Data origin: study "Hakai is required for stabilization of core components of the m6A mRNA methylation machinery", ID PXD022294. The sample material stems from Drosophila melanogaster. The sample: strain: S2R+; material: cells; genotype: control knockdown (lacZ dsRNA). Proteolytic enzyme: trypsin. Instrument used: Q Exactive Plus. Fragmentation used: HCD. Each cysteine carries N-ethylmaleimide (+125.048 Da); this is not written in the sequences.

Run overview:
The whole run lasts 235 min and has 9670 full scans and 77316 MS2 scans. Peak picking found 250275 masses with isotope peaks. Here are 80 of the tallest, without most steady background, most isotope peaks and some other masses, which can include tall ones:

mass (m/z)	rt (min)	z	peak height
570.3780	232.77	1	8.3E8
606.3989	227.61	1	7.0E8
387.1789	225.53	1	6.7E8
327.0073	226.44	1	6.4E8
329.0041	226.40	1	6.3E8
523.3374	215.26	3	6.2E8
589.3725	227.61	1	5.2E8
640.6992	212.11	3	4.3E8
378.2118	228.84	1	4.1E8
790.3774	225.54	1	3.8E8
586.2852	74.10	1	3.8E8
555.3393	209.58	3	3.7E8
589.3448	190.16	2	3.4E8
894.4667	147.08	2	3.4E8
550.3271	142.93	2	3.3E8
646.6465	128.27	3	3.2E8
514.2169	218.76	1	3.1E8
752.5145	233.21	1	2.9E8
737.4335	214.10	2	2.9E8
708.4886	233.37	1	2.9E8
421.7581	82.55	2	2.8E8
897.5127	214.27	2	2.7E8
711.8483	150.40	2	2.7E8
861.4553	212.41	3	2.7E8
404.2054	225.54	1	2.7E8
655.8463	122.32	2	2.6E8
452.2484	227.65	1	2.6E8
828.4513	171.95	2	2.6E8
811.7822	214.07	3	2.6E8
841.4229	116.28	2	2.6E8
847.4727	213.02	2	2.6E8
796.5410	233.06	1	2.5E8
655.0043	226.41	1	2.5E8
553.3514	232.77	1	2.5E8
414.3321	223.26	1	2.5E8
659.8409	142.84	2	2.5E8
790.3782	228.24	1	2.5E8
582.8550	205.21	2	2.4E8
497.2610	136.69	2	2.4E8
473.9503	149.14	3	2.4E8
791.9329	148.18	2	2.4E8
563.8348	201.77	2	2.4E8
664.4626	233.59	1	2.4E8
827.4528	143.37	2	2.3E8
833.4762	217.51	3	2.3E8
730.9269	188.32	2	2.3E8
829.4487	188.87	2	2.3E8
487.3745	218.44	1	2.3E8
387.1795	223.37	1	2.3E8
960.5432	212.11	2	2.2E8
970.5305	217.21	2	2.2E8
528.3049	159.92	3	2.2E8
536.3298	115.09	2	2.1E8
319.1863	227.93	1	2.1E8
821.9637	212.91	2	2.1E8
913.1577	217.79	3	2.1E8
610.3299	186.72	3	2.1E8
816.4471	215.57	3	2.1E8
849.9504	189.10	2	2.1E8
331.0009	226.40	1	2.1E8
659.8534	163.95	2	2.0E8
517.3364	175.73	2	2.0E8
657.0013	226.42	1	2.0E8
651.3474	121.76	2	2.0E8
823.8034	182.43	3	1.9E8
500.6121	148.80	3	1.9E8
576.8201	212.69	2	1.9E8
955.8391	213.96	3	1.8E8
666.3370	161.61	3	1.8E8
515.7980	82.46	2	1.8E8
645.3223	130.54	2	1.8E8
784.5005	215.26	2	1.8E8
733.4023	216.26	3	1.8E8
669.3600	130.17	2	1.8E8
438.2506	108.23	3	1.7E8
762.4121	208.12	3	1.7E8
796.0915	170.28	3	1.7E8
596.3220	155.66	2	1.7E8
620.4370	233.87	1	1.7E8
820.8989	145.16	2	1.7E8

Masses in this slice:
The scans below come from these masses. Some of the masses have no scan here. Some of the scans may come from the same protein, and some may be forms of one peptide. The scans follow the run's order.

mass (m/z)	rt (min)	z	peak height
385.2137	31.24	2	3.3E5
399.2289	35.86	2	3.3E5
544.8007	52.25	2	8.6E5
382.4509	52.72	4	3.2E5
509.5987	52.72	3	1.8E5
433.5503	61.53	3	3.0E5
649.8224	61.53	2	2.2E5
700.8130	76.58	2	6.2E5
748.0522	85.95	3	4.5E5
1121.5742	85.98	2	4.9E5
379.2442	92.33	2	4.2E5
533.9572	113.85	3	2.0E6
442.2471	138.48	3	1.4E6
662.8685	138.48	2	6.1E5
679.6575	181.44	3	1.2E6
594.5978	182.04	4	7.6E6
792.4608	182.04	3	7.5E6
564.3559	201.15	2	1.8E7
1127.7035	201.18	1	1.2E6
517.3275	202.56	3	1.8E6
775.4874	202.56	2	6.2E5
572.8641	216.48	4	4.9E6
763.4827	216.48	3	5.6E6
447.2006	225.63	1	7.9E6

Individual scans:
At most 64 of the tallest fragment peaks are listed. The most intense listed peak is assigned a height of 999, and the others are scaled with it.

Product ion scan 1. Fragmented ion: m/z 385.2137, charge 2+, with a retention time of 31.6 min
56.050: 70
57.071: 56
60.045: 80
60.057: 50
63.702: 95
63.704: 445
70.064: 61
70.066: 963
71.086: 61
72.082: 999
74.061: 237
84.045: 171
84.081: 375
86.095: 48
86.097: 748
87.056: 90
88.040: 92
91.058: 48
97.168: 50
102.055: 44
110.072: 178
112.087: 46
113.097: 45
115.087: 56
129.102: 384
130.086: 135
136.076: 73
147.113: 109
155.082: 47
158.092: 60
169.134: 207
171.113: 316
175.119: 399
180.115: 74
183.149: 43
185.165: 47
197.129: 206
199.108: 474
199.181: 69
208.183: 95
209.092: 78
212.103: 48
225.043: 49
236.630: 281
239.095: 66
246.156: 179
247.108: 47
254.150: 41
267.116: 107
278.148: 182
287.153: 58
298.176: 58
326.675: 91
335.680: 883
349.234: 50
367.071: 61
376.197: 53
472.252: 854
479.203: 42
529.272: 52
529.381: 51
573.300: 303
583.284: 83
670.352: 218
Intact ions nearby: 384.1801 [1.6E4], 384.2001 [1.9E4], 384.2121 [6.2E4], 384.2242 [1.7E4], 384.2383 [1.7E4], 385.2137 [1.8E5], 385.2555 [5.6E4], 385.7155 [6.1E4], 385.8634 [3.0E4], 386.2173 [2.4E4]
Likeliest peptide: VPTPEAR
Estimated probability: 0.95
Source protein: HECT-type E3 ubiquitin transferase (HUWE1, X2JF73)
Marked peaks: {"Imm-P": 70.066, "Imm-V": 72.082, "Imm-T": 74.061, "Imm-E-H2O": 84.045, "Imm-E": 102.055, "Imm-R-NH3": 112.087, "y1-NH3": 158.092, "a2": 169.134, "PT-CO internal": 171.113, "y1": 175.119, "b2": 197.129, "PT internal": 199.108, "y4^2": 236.630, "y2": 246.156, "y5-H2O^2": 278.148, "y5^2": 287.153, "b3": 298.176, "y6-H2O^2": 326.675, "y6^2": 335.680, "y4": 472.252, "y5": 573.300, "y6": 670.352}

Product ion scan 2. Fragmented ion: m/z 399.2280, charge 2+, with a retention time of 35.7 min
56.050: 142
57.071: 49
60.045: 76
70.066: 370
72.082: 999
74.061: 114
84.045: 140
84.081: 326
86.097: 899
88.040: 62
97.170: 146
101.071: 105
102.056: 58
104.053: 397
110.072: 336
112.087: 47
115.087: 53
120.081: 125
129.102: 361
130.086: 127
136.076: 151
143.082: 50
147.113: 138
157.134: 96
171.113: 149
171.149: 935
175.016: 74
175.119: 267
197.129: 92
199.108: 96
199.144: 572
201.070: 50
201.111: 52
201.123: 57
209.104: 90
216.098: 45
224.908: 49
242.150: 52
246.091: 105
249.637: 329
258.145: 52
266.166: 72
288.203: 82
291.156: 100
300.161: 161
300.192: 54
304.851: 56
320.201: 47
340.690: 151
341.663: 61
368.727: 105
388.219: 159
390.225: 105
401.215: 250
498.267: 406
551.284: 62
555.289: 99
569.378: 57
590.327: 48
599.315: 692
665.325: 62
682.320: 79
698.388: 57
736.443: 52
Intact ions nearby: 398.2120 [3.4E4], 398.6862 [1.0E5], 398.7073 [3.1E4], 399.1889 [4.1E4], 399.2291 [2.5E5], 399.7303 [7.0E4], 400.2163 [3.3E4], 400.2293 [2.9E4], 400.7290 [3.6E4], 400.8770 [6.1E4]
Likeliest peptide: VVTPPER
Estimated probability: 0.95
Source protein: HECT-type E3 ubiquitin transferase (HUWE1, X2JF73)
Marked peaks: {"Imm-P": 70.066, "Imm-V": 72.082, "Imm-T": 74.061, "Imm-E-H2O": 84.045, "Imm-E": 102.056, "Imm-R-NH3": 112.087, "TP-CO internal": 171.113, "a2": 171.149, "y1": 175.119, "TP internal": 199.108, "b2": 199.144, "VT internal": 201.123, "y4^2": 249.637, "y5-H2O^2": 291.156, "y5^2": 300.161, "b3": 300.192, "y6-H2O^2": 340.690, "precursor-H2O^2": 390.225, "y3": 401.215, "y4": 498.267, "y5": 599.315, "y6": 698.388}

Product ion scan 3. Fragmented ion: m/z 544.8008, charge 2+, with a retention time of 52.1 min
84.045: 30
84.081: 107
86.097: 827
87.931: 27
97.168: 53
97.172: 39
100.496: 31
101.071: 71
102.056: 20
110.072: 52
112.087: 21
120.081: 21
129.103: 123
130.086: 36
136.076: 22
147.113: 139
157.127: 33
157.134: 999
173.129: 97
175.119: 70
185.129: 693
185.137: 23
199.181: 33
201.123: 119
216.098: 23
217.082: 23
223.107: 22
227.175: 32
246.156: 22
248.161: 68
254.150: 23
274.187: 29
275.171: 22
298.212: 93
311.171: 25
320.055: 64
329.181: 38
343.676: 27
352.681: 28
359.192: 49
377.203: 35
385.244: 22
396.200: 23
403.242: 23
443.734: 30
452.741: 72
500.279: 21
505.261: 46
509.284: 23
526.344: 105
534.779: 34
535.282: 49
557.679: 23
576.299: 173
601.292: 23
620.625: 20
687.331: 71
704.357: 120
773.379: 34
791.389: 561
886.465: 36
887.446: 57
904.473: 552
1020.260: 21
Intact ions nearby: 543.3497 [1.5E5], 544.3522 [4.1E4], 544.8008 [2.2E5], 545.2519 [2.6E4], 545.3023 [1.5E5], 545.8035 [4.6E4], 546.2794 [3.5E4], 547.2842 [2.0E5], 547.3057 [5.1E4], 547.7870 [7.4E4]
Likeliest peptide: AILSQAQETK
Estimated probability: 0.99
Source protein: HECT-type E3 ubiquitin transferase (HUWE1, X2JF73)
Marked peaks: {"Imm-E-H2O": 84.045, "Imm-K-NH3": 84.081, "Imm-L/I": 86.097, "Imm-Q": 101.071, "Imm-E": 102.056, "y1-H2O": 129.103, "y1-NH3": 130.086, "y1": 147.113, "a2": 157.134, "LS-CO internal": 173.129, "b2": 185.129, "IL-CO internal": 199.181, "LS internal": 201.123, "SQ internal": 216.098, "IL internal": 227.175, "y2": 248.161, "b3": 298.212, "LSQ-H2O internal": 311.171, "LSQ internal": 329.181, "y6-H2O^2": 343.676, "y6^2": 352.681, "y3-H2O": 359.192, "y3": 377.203, "b4": 385.244, "y7^2": 396.200, "y8-H2O^2": 443.734, "y8^2": 452.741, "y9-H2O^2": 500.279, "y4": 505.261, "y9^2": 509.284, "y5": 576.299, "y6-NH3": 687.331, "y6": 704.357, "y7-H2O": 773.379, "y7": 791.389, "y8-H2O": 886.465, "y8-NH3": 887.446, "y8": 904.473}

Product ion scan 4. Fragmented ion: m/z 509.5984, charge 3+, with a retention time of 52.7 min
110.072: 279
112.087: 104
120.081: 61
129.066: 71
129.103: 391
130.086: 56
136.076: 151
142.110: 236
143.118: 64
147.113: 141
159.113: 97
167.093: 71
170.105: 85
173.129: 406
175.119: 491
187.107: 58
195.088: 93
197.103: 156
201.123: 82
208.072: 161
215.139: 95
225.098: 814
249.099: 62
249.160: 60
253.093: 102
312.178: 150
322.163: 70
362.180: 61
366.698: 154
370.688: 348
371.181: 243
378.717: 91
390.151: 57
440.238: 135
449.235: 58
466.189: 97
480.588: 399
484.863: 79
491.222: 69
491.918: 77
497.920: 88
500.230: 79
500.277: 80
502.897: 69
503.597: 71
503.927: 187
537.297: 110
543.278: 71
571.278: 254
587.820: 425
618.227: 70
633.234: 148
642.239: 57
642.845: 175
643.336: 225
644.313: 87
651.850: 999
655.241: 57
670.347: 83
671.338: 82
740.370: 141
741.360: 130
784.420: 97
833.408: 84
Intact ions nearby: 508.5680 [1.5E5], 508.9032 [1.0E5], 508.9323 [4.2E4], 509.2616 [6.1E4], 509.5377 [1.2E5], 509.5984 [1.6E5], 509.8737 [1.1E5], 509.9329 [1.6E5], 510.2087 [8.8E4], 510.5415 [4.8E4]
Likeliest peptide: SHQTLLDRYHTR
Estimated probability: 0.90
Source protein: HECT-type E3 ubiquitin transferase (HUWE1, X2JF73)
Marked peaks: {"Imm-H": 110.072, "Imm-R-NH3": 112.087, "Imm-Y": 136.076, "y1": 175.119, "a2": 197.103, "TL internal": 215.139, "b2": 225.098, "y5^2": 366.698, "y11^3": 480.588, "precursor-H2O^3": 503.597, "precursor-NH3^3": 503.927, "y8^2": 537.297, "y9^2": 587.820, "y10-H2O^2": 642.845, "y10-NH3^2": 643.336, "y10^2": 651.850}

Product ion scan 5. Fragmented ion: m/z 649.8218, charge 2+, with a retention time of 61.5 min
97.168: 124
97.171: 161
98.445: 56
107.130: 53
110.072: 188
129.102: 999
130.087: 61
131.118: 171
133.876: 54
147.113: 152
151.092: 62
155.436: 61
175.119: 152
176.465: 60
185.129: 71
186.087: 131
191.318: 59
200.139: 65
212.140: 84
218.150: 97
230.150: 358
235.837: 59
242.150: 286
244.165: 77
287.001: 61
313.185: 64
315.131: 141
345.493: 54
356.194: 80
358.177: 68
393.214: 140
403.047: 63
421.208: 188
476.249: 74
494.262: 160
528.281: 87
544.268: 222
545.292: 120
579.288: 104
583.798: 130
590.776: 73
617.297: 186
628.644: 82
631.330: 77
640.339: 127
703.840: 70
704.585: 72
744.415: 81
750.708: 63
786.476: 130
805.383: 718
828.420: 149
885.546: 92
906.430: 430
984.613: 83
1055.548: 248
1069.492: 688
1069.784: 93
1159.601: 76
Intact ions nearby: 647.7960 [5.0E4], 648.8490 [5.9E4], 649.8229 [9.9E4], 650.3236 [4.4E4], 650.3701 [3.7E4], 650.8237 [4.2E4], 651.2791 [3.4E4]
Likeliest peptide: TKYTPEEQFR
Estimated probability: 0.99
Source protein: HECT-type E3 ubiquitin transferase (HUWE1, X2JF73)
Marked peaks: {"y1": 175.119, "b2-H2O": 212.140, "b2": 230.150, "b3": 393.214, "b4-H2O": 476.249, "b4": 494.262, "y4": 579.288, "y6": 805.383, "y7": 906.430, "y8": 1069.492}
Likely also present: NAEVVLKPTEAK/2 at m/z 649.87, with y1 147.113, b2 186.087, y2 218.150, b3 315.131, y5 545.292, y7 786.476, y9 984.613

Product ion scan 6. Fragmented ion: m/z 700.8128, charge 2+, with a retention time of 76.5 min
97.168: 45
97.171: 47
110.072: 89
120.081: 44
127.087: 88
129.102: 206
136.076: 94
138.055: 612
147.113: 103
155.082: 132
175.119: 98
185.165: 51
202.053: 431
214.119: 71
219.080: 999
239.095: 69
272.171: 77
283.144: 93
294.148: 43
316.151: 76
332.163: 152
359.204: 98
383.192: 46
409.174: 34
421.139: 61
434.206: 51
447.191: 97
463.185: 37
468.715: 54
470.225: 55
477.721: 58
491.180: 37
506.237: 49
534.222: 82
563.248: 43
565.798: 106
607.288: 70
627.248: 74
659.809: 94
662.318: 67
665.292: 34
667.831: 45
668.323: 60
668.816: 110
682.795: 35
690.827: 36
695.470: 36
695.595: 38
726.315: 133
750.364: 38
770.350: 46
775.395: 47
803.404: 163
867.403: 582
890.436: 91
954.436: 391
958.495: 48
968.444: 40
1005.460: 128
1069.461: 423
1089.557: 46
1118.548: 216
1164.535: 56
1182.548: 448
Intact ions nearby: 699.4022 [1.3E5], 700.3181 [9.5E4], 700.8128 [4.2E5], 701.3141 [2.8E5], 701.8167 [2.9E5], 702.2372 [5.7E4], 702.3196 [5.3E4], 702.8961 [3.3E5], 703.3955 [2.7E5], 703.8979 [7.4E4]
Likeliest peptide: AM[+15.9949]LDSPYTM[+15.9949]SPR
Estimated probability: 0.99
Source protein: HECT-type E3 ubiquitin transferase (HUWE1, X2JF73)
Marked peaks: {"Imm-Y": 136.076, "b2-CH4SO": 155.082, "y1": 175.119, "b2": 219.080, "y2": 272.171, "LDS internal": 316.151, "b3": 332.163, "y3": 359.204, "b4-CH4SO": 383.192, "y7^2": 434.206, "b4": 447.191, "M[+15.9949]LDS internal": 463.185, "y8-H2O^2": 468.715, "b5-CH4SO": 470.225, "y8^2": 477.721, "y4": 506.237, "b5": 534.222, "y5": 607.288, "y11^2": 665.292, "precursor-CH4SO^2": 668.816, "y6": 770.350, "y7-CH4SO": 803.404, "y7": 867.403, "y8-CH4SO": 890.436, "y8": 954.436, "y9-CH4SO": 1005.460, "y9": 1069.461, "y10-CH4SO": 1118.548, "y10-H2O": 1164.535, "y10": 1182.548}

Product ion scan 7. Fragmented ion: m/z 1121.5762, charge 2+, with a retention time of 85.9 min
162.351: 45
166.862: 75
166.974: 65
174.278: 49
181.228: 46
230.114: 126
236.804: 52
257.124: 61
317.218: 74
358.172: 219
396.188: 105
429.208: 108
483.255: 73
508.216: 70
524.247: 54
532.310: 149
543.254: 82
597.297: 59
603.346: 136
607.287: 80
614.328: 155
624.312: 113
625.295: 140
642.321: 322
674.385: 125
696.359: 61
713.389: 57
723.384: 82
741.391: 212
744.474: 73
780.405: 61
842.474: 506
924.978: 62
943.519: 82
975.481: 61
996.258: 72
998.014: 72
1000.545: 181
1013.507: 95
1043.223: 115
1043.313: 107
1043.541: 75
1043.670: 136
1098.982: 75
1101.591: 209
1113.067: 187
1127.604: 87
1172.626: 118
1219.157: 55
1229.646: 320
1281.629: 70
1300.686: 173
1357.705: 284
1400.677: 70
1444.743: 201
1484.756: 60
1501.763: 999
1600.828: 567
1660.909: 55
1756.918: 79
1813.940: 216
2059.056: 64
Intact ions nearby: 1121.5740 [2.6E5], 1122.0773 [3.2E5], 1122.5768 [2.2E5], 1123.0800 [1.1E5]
Likeliest peptide: TQQAGGVVGSGAGATGTPAAASQAVK
Estimated probability: 0.99
Source protein: HECT-type E3 ubiquitin transferase (HUWE1, X2JF73)
Marked peaks: {"b2": 230.114, "QQ internal": 257.124, "y3": 317.218, "b3": 358.172, "b4": 429.208, "y5": 532.310, "b6": 543.254, "y6": 603.346, "a7": 614.328, "b7-H2O": 624.312, "b7-NH3": 625.295, "b7": 642.321, "y7": 674.385, "b8-H2O": 723.384, "b8": 741.391, "b9-H2O": 780.405, "y9": 842.474, "y10": 943.519, "y24-H2O^2": 998.014, "y11": 1000.545, "b12": 1013.507, "y12": 1101.591, "precursor-NH3^2": 1113.067, "y13": 1172.626, "y14": 1229.646, "b16-H2O": 1281.629, "y15": 1300.686, "y16": 1357.705, "b17": 1400.677, "y17": 1444.743, "y18": 1501.763, "y19": 1600.828, "y21": 1756.918, "y22": 1813.940}

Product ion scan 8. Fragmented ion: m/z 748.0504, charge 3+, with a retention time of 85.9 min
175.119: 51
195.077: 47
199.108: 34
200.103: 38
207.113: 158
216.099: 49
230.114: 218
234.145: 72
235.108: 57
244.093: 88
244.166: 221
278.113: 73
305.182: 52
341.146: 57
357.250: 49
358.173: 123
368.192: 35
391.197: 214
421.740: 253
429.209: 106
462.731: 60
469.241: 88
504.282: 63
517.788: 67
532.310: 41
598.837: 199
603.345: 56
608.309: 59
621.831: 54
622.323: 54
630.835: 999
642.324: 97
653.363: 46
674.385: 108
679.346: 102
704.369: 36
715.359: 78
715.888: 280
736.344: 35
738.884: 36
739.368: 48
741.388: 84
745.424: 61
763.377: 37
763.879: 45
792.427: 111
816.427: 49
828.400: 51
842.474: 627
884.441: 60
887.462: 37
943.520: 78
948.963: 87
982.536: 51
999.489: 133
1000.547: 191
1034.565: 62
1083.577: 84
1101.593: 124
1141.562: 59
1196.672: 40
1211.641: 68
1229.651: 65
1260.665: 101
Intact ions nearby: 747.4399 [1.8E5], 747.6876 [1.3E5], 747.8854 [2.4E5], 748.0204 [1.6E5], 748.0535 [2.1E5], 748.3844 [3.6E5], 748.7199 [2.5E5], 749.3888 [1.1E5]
Same neutral mass as scan 7, in a different charge state and at about the same time. Shared peaks include that scan's y5, y6, y7, y9, y10, y11, y12 and y14.
Likeliest peptide: TQQAGGVVGSGAGATGTPAAASQAVK
Estimated probability: 0.99
Source protein: HECT-type E3 ubiquitin transferase (HUWE1, X2JF73)
Marked peaks: {"AGA internal": 200.103, "SGA internal": 216.099, "b2": 230.114, "b3-NH3": 341.146, "b3": 358.173, "y9^2": 421.740, "b4": 429.209, "y5": 532.310, "y6": 603.345, "b7": 642.324, "y7": 674.385, "b8": 741.388, "y8": 745.424, "y9": 842.474, "y10": 943.520, "y11-H2O": 982.536, "y11": 1000.547, "y12-H2O": 1083.577, "y12": 1101.593, "b14": 1141.562, "y14-H2O": 1211.641, "y14": 1229.651}

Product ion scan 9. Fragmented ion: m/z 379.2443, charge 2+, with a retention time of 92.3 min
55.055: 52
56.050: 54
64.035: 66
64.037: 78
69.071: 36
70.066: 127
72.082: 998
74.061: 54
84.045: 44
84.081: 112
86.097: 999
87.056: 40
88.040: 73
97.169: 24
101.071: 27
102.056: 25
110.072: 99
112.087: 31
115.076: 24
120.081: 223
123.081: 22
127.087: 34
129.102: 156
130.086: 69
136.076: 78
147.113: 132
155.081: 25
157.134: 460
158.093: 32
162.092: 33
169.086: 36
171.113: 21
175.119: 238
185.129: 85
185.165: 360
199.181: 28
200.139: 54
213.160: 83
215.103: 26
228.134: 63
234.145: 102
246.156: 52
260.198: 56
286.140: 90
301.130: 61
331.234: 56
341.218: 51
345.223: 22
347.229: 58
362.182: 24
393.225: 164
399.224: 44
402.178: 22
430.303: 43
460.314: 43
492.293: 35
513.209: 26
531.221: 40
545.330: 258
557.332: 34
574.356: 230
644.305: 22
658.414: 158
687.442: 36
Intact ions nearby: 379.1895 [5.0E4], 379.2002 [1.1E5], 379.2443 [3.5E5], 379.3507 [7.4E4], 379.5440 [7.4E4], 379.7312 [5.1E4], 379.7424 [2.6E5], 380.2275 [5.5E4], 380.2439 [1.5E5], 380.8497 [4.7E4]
Likeliest peptide: VLDVALK
Estimated probability: 0.99
Source protein: HECT-type E3 ubiquitin transferase (HUWE1, X2JF73)
Marked peaks: {"Imm-V": 72.082, "Imm-K-NH3": 84.081, "Imm-L/I": 86.097, "Imm-D": 88.040, "y1-H2O": 129.102, "y1-NH3": 130.086, "y1": 147.113, "AL-CO internal": 157.134, "VA internal": 171.113, "AL internal": 185.129, "a2": 185.165, "b2": 213.160, "DV internal": 215.103, "y2": 260.198, "DVA internal": 286.140, "y3": 331.234, "LDVA internal": 399.224, "y4": 430.303, "y5": 545.330, "y6": 658.414}

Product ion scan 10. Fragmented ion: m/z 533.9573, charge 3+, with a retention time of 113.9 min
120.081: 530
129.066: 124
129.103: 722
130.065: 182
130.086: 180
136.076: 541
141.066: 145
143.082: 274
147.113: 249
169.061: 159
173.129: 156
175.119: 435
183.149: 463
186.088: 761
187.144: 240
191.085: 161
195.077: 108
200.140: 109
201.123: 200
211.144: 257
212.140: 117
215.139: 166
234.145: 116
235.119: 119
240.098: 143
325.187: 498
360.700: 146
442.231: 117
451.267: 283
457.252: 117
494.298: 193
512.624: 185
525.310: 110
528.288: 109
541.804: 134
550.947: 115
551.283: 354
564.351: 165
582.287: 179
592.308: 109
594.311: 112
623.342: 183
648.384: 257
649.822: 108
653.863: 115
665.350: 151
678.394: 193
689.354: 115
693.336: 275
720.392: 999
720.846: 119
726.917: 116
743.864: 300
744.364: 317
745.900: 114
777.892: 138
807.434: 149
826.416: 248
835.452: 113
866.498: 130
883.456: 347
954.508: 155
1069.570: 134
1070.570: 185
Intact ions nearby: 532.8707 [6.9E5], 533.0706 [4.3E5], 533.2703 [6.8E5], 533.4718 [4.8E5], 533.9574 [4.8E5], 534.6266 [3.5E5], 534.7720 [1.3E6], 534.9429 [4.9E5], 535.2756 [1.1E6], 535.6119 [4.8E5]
Likeliest peptide: M[+15.9949]KEIKFENLYIR
Estimated probability: 0.99
Source protein: HECT-type E3 ubiquitin transferase (HUWE1, X2JF73)
Marked peaks: {"Imm-F": 120.081, "Imm-Y": 136.076, "y1": 175.119, "b2-CH4SO": 212.140, "y3": 451.267, "precursor-CH4SO^3": 512.624, "y8^2": 541.804, "y4": 564.351, "y10-H2O^2": 653.863, "y5": 678.394, "y11^2": 726.917, "y6": 807.434, "y7": 954.508}
Likely also present: ANYPELFSK/2 at m/z 534.77, with y1 147.113, b2 186.088, y2 234.145, y4 494.298, y5 623.342, y6 720.392, y7 883.456

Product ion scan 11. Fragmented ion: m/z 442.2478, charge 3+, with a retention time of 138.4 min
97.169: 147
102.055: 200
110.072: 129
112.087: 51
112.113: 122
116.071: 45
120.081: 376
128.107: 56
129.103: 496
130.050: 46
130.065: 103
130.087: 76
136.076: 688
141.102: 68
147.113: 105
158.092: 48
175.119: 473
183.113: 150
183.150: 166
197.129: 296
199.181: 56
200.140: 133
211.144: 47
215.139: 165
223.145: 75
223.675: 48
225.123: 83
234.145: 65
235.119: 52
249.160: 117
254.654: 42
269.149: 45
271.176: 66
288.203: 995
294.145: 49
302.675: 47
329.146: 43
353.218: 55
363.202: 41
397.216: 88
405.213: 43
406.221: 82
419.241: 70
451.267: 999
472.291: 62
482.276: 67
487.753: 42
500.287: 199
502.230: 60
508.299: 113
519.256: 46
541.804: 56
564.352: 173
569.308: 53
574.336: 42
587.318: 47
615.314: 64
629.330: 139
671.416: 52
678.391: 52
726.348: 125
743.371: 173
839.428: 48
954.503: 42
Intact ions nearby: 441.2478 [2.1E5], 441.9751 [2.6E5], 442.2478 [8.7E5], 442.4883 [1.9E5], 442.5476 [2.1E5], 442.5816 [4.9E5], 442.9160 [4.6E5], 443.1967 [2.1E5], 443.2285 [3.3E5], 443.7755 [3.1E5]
Relative to scan 10, the neutral mass is about 275.13 Da lighter. The peaks in common include scan 10's y1, y3, y4, y5, y7 and y8^2.
Likeliest peptide: EIKFENLYIR
Estimated probability: 0.99
Source protein: HECT-type E3 ubiquitin transferase (HUWE1, X2JF73)
Marked peaks: {"a1": 102.055, "Imm-R-NH3": 112.087, "Imm-F": 120.081, "Imm-Y": 136.076, "y1-NH3": 158.092, "y1": 175.119, "a2": 215.139, "b2-H2O": 225.123, "y2-NH3": 271.176, "y2": 288.203, "b3-H2O": 353.218, "KFE internal": 405.213, "y3": 451.267, "b4-H2O": 500.287, "KFEN internal": 519.256, "y8^2": 541.804, "y4": 564.352, "b5-H2O": 629.330, "y5": 678.391, "b6-H2O": 743.371, "y7": 954.503}

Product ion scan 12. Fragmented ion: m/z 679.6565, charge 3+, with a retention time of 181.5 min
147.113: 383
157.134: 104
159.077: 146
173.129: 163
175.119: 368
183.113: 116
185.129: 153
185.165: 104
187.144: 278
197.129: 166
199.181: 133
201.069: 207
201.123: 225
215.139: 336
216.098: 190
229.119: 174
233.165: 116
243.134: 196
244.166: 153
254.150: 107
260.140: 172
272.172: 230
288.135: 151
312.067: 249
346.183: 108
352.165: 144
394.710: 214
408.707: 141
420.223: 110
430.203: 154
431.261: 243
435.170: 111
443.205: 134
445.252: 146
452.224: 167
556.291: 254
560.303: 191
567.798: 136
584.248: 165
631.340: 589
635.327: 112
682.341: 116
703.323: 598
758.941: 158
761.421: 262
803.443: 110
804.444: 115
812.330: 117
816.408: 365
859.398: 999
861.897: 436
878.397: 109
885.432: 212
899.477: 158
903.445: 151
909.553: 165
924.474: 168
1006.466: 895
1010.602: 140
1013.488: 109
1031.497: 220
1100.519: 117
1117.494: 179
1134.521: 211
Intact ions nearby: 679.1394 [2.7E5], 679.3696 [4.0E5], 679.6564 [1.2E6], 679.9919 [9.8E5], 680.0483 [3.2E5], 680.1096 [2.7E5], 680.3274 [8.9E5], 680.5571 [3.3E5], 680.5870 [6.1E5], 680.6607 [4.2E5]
Likeliest peptide: SAFHLM[+15.9949]ISQFCAENGLK
Estimated probability: 0.99
Source protein: HECT-type E3 ubiquitin transferase (HUWE1, X2JF73)
Marked peaks: {"y1": 147.113, "b2": 159.077, "IS-CO internal": 173.129, "IS-H2O internal": 183.113, "IS internal": 201.123, "SQ internal": 216.098, "b3-H2O": 288.135, "b6^2": 352.165, "b7^2": 408.707, "y7^2": 430.203, "y4": 431.261, "b4": 443.205, "b8^2": 452.224, "b5": 556.291, "y5": 560.303, "y6": 631.340, "b6": 703.323, "b7": 816.408, "y7": 859.398, "b8-H2O": 885.432, "b8": 903.445, "y8": 1006.466, "b9-H2O": 1013.488, "b9": 1031.497, "y9-NH3": 1117.494, "y9": 1134.521}

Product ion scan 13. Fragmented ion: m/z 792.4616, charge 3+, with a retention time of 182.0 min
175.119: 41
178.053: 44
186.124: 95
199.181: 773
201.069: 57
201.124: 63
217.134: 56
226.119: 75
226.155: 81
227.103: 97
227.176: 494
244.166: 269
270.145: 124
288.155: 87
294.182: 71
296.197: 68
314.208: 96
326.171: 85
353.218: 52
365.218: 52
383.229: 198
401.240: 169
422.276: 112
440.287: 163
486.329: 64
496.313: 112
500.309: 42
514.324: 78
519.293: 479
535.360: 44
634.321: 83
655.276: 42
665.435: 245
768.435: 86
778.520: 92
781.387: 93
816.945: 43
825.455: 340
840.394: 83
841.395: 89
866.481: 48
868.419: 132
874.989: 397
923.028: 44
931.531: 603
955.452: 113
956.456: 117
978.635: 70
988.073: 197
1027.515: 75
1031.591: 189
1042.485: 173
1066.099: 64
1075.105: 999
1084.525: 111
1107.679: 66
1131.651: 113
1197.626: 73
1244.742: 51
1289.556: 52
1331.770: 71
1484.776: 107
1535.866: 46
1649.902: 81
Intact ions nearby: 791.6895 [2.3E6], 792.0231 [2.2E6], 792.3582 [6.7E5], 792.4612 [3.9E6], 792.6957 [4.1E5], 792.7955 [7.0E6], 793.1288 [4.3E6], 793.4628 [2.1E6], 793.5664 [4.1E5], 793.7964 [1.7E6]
Likeliest peptide: ILSSILVNGFSHESILPKPVPK
Estimated probability: 0.99
Source protein: HECT-type E3 ubiquitin transferase (HUWE1, X2JF73)
Marked peaks: {"a2": 199.181, "LS internal": 201.124, "y2-H2O": 226.155, "b2": 227.176, "y2": 244.166, "LSS-H2O internal": 270.145, "LSS internal": 288.155, "PVP internal": 294.182, "b3-H2O": 296.197, "b3": 314.208, "b4-H2O": 383.229, "b4": 401.240, "y4-H2O": 422.276, "y4": 440.287, "a5": 486.329, "b5-H2O": 496.313, "b5": 514.324, "y6": 665.435, "y14^2": 768.435, "y7": 778.520, "y15-NH3^2": 816.945, "y15^2": 825.455, "y16-NH3^2": 866.481, "y16^2": 874.989, "y17^2": 931.531, "y9": 978.635, "y18^2": 988.073, "y19^2": 1031.591, "y20-H2O^2": 1066.099, "y20^2": 1075.105, "y10": 1107.679, "b11": 1131.651, "y11": 1244.742, "y12": 1331.770, "b14": 1484.776, "y14": 1535.866, "y15": 1649.902}

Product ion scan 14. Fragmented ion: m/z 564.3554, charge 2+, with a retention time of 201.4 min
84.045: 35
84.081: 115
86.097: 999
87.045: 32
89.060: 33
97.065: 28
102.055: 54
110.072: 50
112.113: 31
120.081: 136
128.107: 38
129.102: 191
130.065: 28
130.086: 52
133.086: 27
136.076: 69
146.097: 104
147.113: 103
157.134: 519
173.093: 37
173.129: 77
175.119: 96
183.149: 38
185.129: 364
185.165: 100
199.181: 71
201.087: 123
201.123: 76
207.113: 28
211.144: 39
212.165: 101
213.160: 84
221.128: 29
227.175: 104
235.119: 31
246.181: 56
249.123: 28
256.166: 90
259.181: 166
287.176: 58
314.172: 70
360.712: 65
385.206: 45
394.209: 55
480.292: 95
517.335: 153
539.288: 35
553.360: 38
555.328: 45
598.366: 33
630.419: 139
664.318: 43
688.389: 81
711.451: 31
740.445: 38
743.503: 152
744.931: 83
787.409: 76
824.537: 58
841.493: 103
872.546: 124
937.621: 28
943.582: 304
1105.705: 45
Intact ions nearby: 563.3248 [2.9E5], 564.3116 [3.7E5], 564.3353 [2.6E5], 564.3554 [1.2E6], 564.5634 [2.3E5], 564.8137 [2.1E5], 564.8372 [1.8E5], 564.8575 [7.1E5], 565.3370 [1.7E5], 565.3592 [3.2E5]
Likeliest peptide: ALAELLGTLVK
Estimated probability: 0.99
Source protein: HECT-type E3 ubiquitin transferase (HUWE1, X2JF73)
Marked peaks: {"Imm-E-H2O": 84.045, "Imm-K-NH3": 84.081, "Imm-L/I": 86.097, "Imm-E": 102.055, "y1-H2O": 129.102, "y1-NH3": 130.086, "y1": 147.113, "a2": 157.134, "AE-CO internal": 173.093, "b2": 185.129, "LV-CO internal": 185.165, "LL-CO internal": 199.181, "AE internal": 201.087, "LV internal": 213.160, "LL internal": 227.175, "y2": 246.181, "b3": 256.166, "LAE internal": 314.172, "b4": 385.206, "y5": 517.335, "y6": 630.419, "y7": 743.503, "y8": 872.546, "y9": 943.582}

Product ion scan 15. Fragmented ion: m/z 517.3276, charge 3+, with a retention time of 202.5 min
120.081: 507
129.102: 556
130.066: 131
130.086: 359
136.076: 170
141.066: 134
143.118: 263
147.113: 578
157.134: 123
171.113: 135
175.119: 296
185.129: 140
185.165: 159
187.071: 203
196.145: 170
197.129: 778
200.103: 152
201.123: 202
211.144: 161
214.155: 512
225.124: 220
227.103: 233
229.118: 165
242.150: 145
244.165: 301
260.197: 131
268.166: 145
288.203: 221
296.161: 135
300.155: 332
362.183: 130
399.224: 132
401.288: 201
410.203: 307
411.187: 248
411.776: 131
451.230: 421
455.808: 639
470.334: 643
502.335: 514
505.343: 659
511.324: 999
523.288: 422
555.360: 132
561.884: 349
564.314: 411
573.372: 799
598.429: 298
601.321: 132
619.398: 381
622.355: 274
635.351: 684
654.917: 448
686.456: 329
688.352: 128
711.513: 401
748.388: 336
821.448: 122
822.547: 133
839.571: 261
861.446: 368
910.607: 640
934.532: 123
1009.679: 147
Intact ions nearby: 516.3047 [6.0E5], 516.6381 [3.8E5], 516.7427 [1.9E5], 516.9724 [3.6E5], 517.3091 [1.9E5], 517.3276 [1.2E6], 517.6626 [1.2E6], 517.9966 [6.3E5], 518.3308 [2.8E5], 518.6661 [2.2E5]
Likeliest peptide: QLADIVAQLKPLIK
Estimated probability: 0.99
Source protein: HECT-type E3 ubiquitin transferase (HUWE1, X2JF73)
Marked peaks: {"y1-H2O": 129.102, "y1-NH3": 130.086, "VA-CO internal": 143.118, "y1": 147.113, "LA-CO internal": 157.134, "VA internal": 171.113, "LA internal": 185.129, "AD internal": 187.071, "AQ internal": 200.103, "DI-CO internal": 201.123, "PL internal": 211.144, "a2": 214.155, "b2-NH3": 225.124, "DI internal": 229.118, "b2": 242.150, "y2": 260.197, "b3-NH3": 296.161, "LAD internal": 300.155, "ADIV internal": 399.224, "b4-H2O": 410.203, "b4-NH3": 411.187, "y7-NH3^2": 411.776, "y8^2": 455.808, "y4": 470.334, "y9^2": 505.343, "precursor-H2O^3": 511.324, "b5-H2O": 523.288, "y10^2": 561.884, "y5": 598.429, "y11^2": 619.398, "b6-H2O": 622.355, "y12^2": 654.917, "y6": 711.513, "b8-H2O": 821.448, "y7-NH3": 822.547, "y7": 839.571, "y8": 910.607, "b9-H2O": 934.532, "y9": 1009.679}

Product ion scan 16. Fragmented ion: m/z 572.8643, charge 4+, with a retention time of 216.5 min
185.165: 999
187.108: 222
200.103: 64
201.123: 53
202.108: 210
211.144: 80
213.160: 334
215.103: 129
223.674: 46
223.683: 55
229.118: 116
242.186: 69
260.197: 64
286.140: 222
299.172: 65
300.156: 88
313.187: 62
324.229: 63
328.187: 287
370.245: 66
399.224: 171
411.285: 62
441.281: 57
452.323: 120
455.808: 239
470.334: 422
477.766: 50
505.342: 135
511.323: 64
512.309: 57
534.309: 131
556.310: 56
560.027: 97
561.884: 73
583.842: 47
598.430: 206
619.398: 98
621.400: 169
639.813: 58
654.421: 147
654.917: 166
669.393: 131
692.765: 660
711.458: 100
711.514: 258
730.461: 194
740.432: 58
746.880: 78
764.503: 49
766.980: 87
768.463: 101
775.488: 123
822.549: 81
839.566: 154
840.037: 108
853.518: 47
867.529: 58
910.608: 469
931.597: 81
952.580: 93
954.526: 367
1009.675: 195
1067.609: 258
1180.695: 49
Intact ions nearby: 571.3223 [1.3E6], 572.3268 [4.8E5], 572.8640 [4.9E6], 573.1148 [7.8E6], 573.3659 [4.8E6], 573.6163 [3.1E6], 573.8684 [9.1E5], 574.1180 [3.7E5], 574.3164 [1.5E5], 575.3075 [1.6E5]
Against scan 15, this peptide measures about 738.47 Da heavier. Shared peaks include scan 15's y7, y8, y8^2, y9, y9^2, y10^2, y11^2 and y12^2.
Likeliest peptide: VLDVALKQLADIVAQLKPLIK
Estimated probability: 0.99
Source protein: HECT-type E3 ubiquitin transferase (HUWE1, X2JF73)
Marked peaks: {"a2": 185.165, "DV-CO internal": 187.108, "AQ internal": 200.103, "LD-CO internal": 201.123, "PL internal": 211.144, "b2": 213.160, "DV internal": 215.103, "LD internal": 229.118, "y2-H2O": 242.186, "y2": 260.197, "DVA internal": 286.140, "VAQ internal": 299.172, "LAD internal": 300.156, "QLA internal": 313.187, "PLI internal": 324.229, "b3": 328.187, "LKQ internal": 370.245, "LDVA internal": 399.224, "ALKQ internal": 441.281, "y4-H2O": 452.323, "y8^2": 455.808, "y4": 470.334, "y9^2": 505.342, "y15^3": 560.027, "y10^2": 561.884, "b11^2": 583.842, "y5": 598.430, "y11^2": 619.398, "y17^3": 621.400, "y18^3": 654.421, "y12^2": 654.917, "y19^3": 692.765, "y13^2": 711.458, "y6": 711.514, "y20^3": 730.461, "y14-NH3^2": 766.980, "y14^2": 775.488, "y7-NH3": 822.549, "y7": 839.566, "b8": 867.529, "y8": 910.608, "y17^2": 931.597, "y9": 1009.675}

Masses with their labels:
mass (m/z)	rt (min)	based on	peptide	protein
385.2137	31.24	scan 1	VPTPEAR	HUWE1
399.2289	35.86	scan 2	VVTPPER	HUWE1
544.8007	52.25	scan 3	AILSQAQETK	HUWE1
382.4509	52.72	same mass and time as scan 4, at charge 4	SHQTLLDRYHTR	HUWE1
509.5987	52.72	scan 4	SHQTLLDRYHTR	HUWE1
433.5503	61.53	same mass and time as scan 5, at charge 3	TKYTPEEQFR	HUWE1
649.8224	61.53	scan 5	TKYTPEEQFR	HUWE1
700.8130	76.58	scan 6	AM[+15.9949]LDSPYTM[+15.9949]SPR	HUWE1
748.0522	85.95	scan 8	TQQAGGVVGSGAGATGTPAAASQAVK	HUWE1
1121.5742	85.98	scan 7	TQQAGGVVGSGAGATGTPAAASQAVK	HUWE1
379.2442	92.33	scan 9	VLDVALK	HUWE1
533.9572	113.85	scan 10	M[+15.9949]KEIKFENLYIR	HUWE1
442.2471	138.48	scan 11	EIKFENLYIR	HUWE1
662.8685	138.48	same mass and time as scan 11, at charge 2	EIKFENLYIR	HUWE1
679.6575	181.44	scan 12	SAFHLM[+15.9949]ISQFCAENGLK	HUWE1
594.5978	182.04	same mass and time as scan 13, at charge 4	ILSSILVNGFSHESILPKPVPK	HUWE1
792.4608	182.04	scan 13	ILSSILVNGFSHESILPKPVPK	HUWE1
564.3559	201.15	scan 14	ALAELLGTLVK	HUWE1
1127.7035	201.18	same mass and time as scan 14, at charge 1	ALAELLGTLVK	HUWE1
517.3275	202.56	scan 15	QLADIVAQLKPLIK	HUWE1
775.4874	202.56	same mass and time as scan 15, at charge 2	QLADIVAQLKPLIK	HUWE1
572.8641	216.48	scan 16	VLDVALKQLADIVAQLKPLIK	HUWE1
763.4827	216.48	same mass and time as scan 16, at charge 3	VLDVALKQLADIVAQLKPLIK	HUWE1
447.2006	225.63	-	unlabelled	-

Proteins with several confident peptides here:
- Scans 1, 2, 3, 4, 5, 6, 7, 8, 9, 10, 11, 12, 13, 14, 15 and 16: 15 peptides of HECT-type E3 ubiquitin transferase (HUWE1, X2JF73). These scans cover residues 904-936, 1005-1035, 1178-1187, 1202-1212, 1235-1241, 1246-1267, 1290-1306, 1370-1381 and 1438-1461 of its 5151 residues.